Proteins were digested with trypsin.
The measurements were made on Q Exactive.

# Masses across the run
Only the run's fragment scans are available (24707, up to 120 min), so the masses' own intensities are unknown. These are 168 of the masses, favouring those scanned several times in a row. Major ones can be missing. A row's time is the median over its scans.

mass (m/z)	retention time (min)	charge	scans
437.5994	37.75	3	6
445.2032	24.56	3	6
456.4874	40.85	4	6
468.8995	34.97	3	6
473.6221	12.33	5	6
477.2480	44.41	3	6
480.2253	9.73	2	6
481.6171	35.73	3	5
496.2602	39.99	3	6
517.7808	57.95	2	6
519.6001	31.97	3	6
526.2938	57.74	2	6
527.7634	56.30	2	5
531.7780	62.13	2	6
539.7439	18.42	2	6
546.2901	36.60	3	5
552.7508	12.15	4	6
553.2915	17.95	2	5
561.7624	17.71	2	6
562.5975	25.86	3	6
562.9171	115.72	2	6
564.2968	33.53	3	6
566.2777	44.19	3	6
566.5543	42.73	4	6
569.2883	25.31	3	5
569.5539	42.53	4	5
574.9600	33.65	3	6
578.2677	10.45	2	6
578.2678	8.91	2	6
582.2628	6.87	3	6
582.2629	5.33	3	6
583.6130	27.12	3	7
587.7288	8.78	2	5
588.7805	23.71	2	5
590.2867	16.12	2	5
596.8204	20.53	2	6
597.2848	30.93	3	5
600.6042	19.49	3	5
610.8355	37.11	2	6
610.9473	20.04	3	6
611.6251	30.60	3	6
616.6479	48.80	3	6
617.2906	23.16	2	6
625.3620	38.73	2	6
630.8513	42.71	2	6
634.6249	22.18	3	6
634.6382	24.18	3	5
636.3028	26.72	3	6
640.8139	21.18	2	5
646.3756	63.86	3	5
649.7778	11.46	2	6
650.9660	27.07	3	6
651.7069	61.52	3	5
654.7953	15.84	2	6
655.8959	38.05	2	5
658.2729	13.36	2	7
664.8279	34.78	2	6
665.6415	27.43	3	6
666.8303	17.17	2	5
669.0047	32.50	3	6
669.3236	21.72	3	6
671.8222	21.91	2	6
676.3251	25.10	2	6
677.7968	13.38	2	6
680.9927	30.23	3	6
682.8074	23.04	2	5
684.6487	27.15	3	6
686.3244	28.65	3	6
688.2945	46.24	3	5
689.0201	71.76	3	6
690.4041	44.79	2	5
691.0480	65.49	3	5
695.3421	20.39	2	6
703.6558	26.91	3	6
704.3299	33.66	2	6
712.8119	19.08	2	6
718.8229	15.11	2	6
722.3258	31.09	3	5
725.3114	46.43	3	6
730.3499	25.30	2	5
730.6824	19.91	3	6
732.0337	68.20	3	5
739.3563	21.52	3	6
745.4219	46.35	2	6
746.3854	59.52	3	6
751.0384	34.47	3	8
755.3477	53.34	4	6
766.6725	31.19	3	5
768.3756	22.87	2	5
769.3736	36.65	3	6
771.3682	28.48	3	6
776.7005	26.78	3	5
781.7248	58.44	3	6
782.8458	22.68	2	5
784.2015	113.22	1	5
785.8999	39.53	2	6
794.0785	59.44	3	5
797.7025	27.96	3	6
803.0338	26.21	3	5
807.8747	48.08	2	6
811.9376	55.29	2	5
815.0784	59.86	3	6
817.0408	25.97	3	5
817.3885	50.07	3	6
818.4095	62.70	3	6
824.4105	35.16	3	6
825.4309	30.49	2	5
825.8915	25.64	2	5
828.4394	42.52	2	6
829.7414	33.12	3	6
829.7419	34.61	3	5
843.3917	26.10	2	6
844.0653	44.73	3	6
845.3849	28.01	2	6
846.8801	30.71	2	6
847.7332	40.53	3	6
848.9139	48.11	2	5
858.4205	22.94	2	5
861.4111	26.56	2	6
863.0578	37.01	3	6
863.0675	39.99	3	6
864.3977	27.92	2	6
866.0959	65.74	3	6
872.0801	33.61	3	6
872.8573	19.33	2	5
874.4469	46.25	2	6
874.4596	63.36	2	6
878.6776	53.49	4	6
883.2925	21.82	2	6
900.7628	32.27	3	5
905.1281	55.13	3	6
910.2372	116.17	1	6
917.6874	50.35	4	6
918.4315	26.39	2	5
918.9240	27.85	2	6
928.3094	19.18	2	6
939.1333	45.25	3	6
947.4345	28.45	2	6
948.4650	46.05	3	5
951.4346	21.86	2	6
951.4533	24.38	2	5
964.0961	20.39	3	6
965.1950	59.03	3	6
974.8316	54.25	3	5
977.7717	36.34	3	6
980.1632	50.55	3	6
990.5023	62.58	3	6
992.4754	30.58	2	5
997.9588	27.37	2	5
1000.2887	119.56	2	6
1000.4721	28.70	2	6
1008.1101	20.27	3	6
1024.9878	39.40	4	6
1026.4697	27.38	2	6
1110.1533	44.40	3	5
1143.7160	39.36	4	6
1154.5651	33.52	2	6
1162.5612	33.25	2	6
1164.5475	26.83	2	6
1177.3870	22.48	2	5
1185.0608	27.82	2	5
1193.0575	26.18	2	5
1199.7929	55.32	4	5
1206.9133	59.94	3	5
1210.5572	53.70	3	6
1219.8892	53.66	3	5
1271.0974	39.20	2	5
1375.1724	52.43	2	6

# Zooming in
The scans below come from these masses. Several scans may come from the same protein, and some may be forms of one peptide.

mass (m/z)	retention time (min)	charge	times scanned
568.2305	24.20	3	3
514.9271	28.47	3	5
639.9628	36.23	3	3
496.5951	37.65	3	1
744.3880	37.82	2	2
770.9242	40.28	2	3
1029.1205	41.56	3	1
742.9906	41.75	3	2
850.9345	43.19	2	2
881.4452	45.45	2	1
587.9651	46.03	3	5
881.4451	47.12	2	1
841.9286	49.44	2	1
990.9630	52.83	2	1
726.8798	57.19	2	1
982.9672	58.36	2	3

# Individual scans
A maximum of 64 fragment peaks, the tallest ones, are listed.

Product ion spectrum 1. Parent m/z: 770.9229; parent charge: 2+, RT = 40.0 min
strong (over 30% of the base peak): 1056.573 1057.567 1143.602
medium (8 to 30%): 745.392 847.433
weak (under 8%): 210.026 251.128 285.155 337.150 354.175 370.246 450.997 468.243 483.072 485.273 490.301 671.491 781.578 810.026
Peak annotations:
m/z 285.155: b3
m/z 468.243: b5-NH3
m/z 485.273: b5
m/z 745.392: y7
m/z 1056.573: y10
m/z 1143.602: y11
Candidate: LGNLSPLTGTNGQIR
Confidence: 90%
Other contenders: none

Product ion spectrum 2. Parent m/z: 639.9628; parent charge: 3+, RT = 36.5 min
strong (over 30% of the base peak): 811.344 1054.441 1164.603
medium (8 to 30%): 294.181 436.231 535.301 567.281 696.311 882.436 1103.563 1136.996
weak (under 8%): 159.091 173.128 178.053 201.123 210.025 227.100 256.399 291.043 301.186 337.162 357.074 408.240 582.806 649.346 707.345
Peak annotations:
m/z 159.091: imm(W)
m/z 294.181: y2
m/z 337.162: b3
m/z 436.231: b4
m/z 535.301: b5
m/z 567.281: y5
m/z 649.346: b7
m/z 696.311: y6
m/z 811.344: y7
m/z 1054.441: y9
Candidate: AQHVVGGSQGWDESADFK
Confidence: 99%
Other contenders: none

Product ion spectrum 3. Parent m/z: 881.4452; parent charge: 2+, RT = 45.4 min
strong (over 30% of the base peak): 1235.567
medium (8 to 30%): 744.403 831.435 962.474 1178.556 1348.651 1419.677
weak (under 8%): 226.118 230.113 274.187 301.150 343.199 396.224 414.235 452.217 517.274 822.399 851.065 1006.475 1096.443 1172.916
Peak annotations:
m/z 230.113: b3
m/z 274.187: y2
m/z 343.199: b4
m/z 396.224: b5-H2O
m/z 414.235: b5
m/z 517.274: y4
m/z 744.403: y7
m/z 831.435: y8
m/z 962.474: y9
m/z 1178.556: y11
m/z 1235.567: y12
m/z 1348.651: y13
m/z 1419.677: y14
Candidate: SAAIALGSEMSGGIQDVR
Confidence: 99%
Other contenders: none

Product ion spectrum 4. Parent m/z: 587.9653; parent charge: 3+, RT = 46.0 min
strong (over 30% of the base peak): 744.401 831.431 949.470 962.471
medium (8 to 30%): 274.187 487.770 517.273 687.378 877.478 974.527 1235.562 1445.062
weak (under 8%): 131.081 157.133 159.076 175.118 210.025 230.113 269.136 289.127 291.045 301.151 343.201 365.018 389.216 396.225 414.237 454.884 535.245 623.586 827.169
The same neutral mass as scan 3, at another charge. Recurring here: scan 3's b4, b5, y2, y4, y7, y8, y9 and y12.
Peak annotations:
m/z 131.081: a2
m/z 159.076: b2
m/z 175.118: y1
m/z 230.113: b3
m/z 274.187: y2
m/z 343.201: b4
m/z 389.216: y3
m/z 396.225: b5-H2O
m/z 414.237: b5
m/z 517.273: y4
m/z 687.378: y6
m/z 744.401: y7
m/z 831.431: y8
m/z 962.471: y9
m/z 1235.562: y12
Candidate: SAAIALGSEMSGGIQDVR
Confidence: 99%
Other contenders: none

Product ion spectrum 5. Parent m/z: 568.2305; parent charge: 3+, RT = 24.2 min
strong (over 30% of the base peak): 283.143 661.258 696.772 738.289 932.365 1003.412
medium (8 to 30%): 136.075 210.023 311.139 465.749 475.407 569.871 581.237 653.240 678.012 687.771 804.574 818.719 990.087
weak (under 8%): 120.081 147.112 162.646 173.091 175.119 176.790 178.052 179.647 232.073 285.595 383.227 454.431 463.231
Peak annotations:
m/z 120.081: imm(F)
m/z 136.075: imm(Y)
m/z 147.112: y1
m/z 173.091: int. TA
m/z 232.073: int. AC(cam)
m/z 283.143: a2
m/z 311.139: b2
m/z 463.231: y4
m/z 581.237: y11++
m/z 661.258: y12++
m/z 687.771: y13-H2O++
m/z 696.772: y13++
m/z 738.289: y6
m/z 932.365: y8
m/z 1003.412: y9
Candidate: YFAC(cam)GTAGHC(cam)DQGMK
Confidence: 99%
Other contenders: none

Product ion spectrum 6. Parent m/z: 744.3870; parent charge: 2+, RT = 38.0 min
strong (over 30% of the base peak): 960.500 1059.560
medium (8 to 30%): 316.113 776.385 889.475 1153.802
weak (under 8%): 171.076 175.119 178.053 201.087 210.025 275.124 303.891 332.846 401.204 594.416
Peak annotations:
m/z 175.119: y1
m/z 201.087: b2
m/z 316.113: b3
m/z 776.385: y7
m/z 889.475: y8
m/z 960.500: y9
m/z 1059.560: y10
Candidate: AEDIVAINTESAVR
Confidence: 99%
Other contenders: none

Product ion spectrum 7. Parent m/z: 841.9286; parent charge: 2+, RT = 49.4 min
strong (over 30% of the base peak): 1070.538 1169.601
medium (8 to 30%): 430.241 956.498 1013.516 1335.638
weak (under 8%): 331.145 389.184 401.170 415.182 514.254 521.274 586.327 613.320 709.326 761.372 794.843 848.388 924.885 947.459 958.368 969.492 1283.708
Peak annotations:
m/z 401.170: b4
m/z 430.241: y4
m/z 514.254: b5
m/z 586.327: y6
m/z 613.320: b6
m/z 956.498: y9
m/z 1013.516: y10
m/z 1070.538: y11
m/z 1169.601: y12
Candidate: DAVDLVGGPSWGVPTGR
Confidence: 90%
Other contenders: none

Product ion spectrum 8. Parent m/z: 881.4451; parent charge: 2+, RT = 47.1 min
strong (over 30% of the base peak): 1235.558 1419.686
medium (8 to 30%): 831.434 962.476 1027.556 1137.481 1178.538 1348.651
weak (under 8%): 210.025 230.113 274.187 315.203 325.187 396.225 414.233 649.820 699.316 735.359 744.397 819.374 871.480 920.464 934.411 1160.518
The same precursor as scan 3, but 2 min later. Shared peaks include that scan's y2, y7, y8, y9, y11, y12, y13 and y14.
Peak annotations:
m/z 230.113: b3
m/z 274.187: y2
m/z 325.187: b4-H2O
m/z 396.225: b5-H2O
m/z 414.233: b5
m/z 744.397: y7
m/z 831.434: y8
m/z 962.476: y9
m/z 1160.518: y11-H2O
m/z 1178.538: y11
m/z 1235.558: y12
m/z 1348.651: y13
m/z 1419.686: y14
Candidate: SAAIALGSEMSGGIQDVR
Confidence: 99%
Other contenders: none

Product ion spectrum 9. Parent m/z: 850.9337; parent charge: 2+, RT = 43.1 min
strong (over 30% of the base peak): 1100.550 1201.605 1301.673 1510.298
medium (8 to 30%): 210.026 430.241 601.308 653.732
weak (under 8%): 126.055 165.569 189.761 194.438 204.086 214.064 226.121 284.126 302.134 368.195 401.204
Peak annotations:
m/z 284.126: b3-H2O
m/z 302.134: b3
m/z 401.204: b4
m/z 430.241: y4
m/z 1100.550: y11
m/z 1201.605: y12
Candidate: DSVVVTGGPSWSVPTGR
Confidence: 90%
Other contenders: none

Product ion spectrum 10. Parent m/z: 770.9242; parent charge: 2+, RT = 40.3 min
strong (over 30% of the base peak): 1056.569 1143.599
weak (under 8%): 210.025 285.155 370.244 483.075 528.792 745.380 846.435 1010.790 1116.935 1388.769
Same precursor as scan 1 and at about the same time. Shared peaks include scan 1's b3, y7, y10 and y11.
Peak annotations:
m/z 285.155: b3
m/z 528.792: y10++
m/z 745.380: y7
m/z 846.435: y8
m/z 1056.569: y10
m/z 1143.599: y11
Candidate: LGNLSPLTGTNGQIR
Confidence: 90%
Other contenders: none

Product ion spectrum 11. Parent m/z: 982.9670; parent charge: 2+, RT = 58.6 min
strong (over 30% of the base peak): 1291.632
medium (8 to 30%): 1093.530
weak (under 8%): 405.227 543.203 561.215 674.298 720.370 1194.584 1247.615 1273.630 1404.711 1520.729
Peak annotations:
m/z 405.227: y3
m/z 543.203: b6-H2O
m/z 561.215: b6
m/z 674.298: b7
m/z 720.370: y6
m/z 1093.530: y9
m/z 1194.584: y10
m/z 1273.630: y11-H2O
m/z 1291.632: y11
m/z 1404.711: y12
Candidate: SGVDSDIPTPFESLDVMR
Confidence: 90%
Other contenders: none

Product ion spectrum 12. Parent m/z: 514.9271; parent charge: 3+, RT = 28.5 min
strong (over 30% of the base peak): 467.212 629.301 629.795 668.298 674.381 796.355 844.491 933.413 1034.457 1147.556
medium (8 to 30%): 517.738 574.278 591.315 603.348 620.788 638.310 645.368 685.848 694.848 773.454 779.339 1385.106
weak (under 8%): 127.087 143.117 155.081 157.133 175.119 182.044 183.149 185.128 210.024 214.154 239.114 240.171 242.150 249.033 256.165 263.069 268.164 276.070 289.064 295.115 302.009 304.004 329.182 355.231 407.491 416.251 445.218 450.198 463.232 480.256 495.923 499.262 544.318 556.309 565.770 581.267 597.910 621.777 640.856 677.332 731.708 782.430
Peak annotations:
m/z 127.087: a2
m/z 155.081: b2
m/z 175.119: y1
m/z 214.154: int. IQ-CO
m/z 239.114: int. TH
m/z 240.171: a3
m/z 242.150: int. IQ
m/z 268.164: b3
m/z 355.231: int. IQL
m/z 450.198: y3-NH3
m/z 467.212: y7++
m/z 480.256: int. QLTH
m/z 495.923: y12+++
m/z 517.738: y8++
m/z 565.770: y9-NH3++
m/z 574.278: y9++
m/z 581.267: y4
m/z 629.301: y10-H2O++
m/z 629.795: y10-NH3++
m/z 638.310: y10++
m/z 668.298: y5
m/z 685.848: y11-H2O++
m/z 694.848: y11++
m/z 779.339: y6-NH3
m/z 796.355: y6
m/z 933.413: y7
m/z 1034.457: y8
m/z 1147.556: y9
Candidate: GPIQLTHQSNYER
Confidence: 99%
Other contenders: none

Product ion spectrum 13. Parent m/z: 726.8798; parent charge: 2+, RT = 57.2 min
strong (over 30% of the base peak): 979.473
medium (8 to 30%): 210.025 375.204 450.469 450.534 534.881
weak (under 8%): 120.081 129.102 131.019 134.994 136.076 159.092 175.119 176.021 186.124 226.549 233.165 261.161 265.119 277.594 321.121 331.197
Peak annotations:
m/z 120.081: imm(F)
m/z 129.102: y1-H2O
m/z 233.165: a2
m/z 261.161: b2
m/z 331.197: y3
m/z 375.204: b3
m/z 979.473: y9
Candidate: LFNVGPFAFEPSK
Confidence: 70%
Other contenders: another sequence or form (30%)

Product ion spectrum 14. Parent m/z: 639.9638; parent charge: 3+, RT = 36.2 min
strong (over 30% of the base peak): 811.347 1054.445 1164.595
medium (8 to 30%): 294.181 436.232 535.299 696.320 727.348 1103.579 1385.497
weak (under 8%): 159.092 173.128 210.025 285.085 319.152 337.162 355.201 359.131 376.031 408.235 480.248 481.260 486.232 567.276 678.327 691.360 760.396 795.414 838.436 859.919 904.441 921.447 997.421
Same precursor as scan 2 and at about the same time. Shared peaks include scan 2's b3, b4, b5, y2, y5, y6, y7 and y9.
Peak annotations:
m/z 159.092: imm(W)
m/z 294.181: y2
m/z 319.152: b3-H2O
m/z 337.162: b3
m/z 408.235: a4
m/z 436.232: b4
m/z 480.248: y4
m/z 535.299: b5
m/z 567.276: y5
m/z 696.320: y6
m/z 811.347: y7
m/z 921.447: b10
m/z 997.421: y8
m/z 1054.445: y9
Candidate: AQHVVGGSQGWDESADFK
Confidence: 99%
Other contenders: none

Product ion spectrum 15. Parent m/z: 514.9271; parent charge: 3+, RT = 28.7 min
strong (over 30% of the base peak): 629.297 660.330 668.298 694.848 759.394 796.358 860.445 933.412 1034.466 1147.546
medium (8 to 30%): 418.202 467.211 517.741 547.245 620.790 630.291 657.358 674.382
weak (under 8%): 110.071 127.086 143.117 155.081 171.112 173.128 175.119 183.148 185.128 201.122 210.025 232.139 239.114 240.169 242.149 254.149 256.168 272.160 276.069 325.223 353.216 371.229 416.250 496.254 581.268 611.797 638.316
Same precursor as scan 12 and at about the same time. The peaks in common include scan 12's y5, y6, y7, y7++, y8, y8++, y9 and y11++.
Peak annotations:
m/z 110.071: imm(H)
m/z 127.086: a2
m/z 155.081: b2
m/z 175.119: y1
m/z 239.114: int. TH
m/z 240.169: a3
m/z 242.149: int. IQ
m/z 467.211: y7++
m/z 517.741: y8++
m/z 581.268: y4
m/z 611.797: b11-NH3++
m/z 629.297: y10-H2O++
m/z 668.298: y5
m/z 694.848: y11++
m/z 796.358: y6
m/z 933.412: y7
m/z 1034.466: y8
m/z 1147.546: y9
Candidate: GPIQLTHQSNYER
Confidence: 98%
Other contenders: none

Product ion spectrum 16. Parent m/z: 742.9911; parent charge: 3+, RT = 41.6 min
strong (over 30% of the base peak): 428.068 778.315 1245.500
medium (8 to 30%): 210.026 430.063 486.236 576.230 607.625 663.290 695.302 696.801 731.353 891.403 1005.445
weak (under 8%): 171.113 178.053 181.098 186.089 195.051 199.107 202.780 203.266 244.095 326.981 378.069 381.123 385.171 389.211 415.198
Peak annotations:
m/z 171.113: int. PT-CO
m/z 181.098: int. PT-H2O
m/z 199.107: int. PT
m/z 244.095: int. EN
m/z 381.123: b3
m/z 385.171: int. PTGE
m/z 389.211: y3
m/z 486.236: y4-NH3
m/z 663.290: y5
m/z 695.302: y12++
m/z 778.315: y6
m/z 891.403: y7
m/z 1005.445: y8
Candidate: YC(cam)GMLNVPTGENLDC(cam)NNQK
Confidence: 90%
Other contenders: none

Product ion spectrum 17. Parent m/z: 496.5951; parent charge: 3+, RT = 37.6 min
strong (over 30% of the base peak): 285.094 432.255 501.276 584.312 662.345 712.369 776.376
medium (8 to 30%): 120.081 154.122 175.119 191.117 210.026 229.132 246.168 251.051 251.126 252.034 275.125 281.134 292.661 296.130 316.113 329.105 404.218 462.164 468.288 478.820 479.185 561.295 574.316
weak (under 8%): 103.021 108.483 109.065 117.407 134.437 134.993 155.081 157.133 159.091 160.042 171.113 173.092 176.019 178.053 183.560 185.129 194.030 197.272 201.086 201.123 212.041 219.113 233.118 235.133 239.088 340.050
Same neutral mass as scan 6, at another charge and at about the same time. Shared peaks include scan 6's b2, b3 and y1.
Peak annotations:
m/z 173.092: a2
m/z 175.119: y1
m/z 201.086: b2
m/z 316.113: b3
m/z 432.255: y4
m/z 561.295: y5
m/z 662.345: y6
Candidate: AEDIVAINTESAVR
Confidence: 99%
Other contenders: none

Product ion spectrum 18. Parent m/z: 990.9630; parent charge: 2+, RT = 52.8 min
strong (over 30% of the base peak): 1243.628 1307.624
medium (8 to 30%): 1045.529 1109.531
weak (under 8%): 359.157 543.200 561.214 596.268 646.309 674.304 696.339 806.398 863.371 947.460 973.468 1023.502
Compared with scan 11, this peptide measures about 15.99 Da heavier. Shared peaks include scan 11's b6 and b7. Moved by the same mass: that scan's y9 to 1109.531, y11 to 1307.624.
Peak annotations:
m/z 359.157: b4
m/z 543.200: b6-H2O
m/z 561.214: b6
m/z 646.309: a7
m/z 674.304: b7
m/z 947.460: y17++
m/z 1045.529: y9-CH4SO
m/z 1109.531: y9
m/z 1243.628: y11-CH4SO
m/z 1307.624: y11
Candidate: SGVDSDIPTPFESLDVM(ox)R
Confidence: 90%
Other contenders: none

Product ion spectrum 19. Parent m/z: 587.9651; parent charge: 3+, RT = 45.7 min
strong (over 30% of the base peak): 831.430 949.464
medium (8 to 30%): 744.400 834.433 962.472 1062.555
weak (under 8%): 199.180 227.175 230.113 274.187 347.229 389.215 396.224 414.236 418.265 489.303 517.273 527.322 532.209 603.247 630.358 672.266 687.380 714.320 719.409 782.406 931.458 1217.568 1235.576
Same precursor as scan 4 and at about the same time. Shared peaks include that scan's y2, y3, y4, y6, y7, y8, y9 and y12.
Peak annotations:
m/z 230.113: b3
m/z 274.187: y2
m/z 389.215: y3
m/z 396.224: b5-H2O
m/z 414.236: b5
m/z 517.273: y4
m/z 527.322: b6
m/z 630.358: y5
m/z 687.380: y6
m/z 744.400: y7
m/z 782.406: b9-H2O
m/z 831.430: y8
m/z 931.458: b10
m/z 962.472: y9
m/z 1217.568: y12-H2O
m/z 1235.576: y12
Candidate: SAAIALGSEMSGGIQDVR
Confidence: 99%
Other contenders: none

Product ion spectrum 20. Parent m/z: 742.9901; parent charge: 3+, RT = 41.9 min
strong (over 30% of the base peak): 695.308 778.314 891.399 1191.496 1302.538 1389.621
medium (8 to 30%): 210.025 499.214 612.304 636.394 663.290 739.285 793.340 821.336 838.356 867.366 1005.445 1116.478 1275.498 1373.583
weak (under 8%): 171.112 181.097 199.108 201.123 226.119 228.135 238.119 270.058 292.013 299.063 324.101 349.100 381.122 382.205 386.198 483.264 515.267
Same precursor as scan 16 and at about the same time. Shared peaks include scan 16's b3, y5, y6, y7, y8 and y12++.
Peak annotations:
m/z 171.112: int. PT-CO
m/z 181.097: int. PT-H2O
m/z 199.108: int. PT
m/z 228.135: int. LN
m/z 324.101: b2
m/z 349.100: int. C(cam)GM
m/z 381.122: b3
m/z 499.214: int. PTGEN
m/z 663.290: y5
m/z 695.308: y12++
m/z 739.285: b6
m/z 778.314: y6
m/z 793.340: y14-NH3++
m/z 821.336: b7-NH3
m/z 838.356: b7
m/z 891.399: y7
m/z 1005.445: y8
m/z 1116.478: y9-H2O
m/z 1191.496: y10
m/z 1389.621: y12
Candidate: YC(cam)GMLNVPTGENLDC(cam)NNQK
Confidence: 99%
Other contenders: none

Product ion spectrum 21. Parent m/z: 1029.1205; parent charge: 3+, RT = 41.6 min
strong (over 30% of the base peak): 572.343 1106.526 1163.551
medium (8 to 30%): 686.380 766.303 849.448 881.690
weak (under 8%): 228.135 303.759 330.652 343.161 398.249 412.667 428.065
Peak annotations:
m/z 228.135: b2
m/z 343.161: b3
m/z 572.343: y5
m/z 686.380: y6
m/z 849.448: y7
m/z 1106.526: y9
m/z 1163.551: y10
Candidate: NIDYAC(cam)GAGADC(cam)TPITQNGPC(cam)YNPNTIK
Confidence: 90%
Other contenders: none

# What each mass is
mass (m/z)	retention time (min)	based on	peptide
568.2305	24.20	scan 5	YFAC(cam)GTAGHC(cam)DQGMK
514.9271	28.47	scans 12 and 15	GPIQLTHQSNYER
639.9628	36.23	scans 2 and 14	AQHVVGGSQGWDESADFK
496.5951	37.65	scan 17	AEDIVAINTESAVR
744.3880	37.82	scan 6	AEDIVAINTESAVR
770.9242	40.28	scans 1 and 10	LGNLSPLTGTNGQIR
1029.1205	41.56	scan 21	NIDYAC(cam)GAGADC(cam)TPITQNGPC(cam)YNPNTIK
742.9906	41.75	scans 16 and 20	YC(cam)GMLNVPTGENLDC(cam)NNQK
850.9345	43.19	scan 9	DSVVVTGGPSWSVPTGR
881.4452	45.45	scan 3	SAAIALGSEMSGGIQDVR
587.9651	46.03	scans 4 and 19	SAAIALGSEMSGGIQDVR
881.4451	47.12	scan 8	SAAIALGSEMSGGIQDVR
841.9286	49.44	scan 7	DAVDLVGGPSWGVPTGR
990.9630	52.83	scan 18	SGVDSDIPTPFESLDVM(ox)R
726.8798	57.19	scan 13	LFNVGPFAFEPSK (uncertain)
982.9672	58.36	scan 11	SGVDSDIPTPFESLDVMR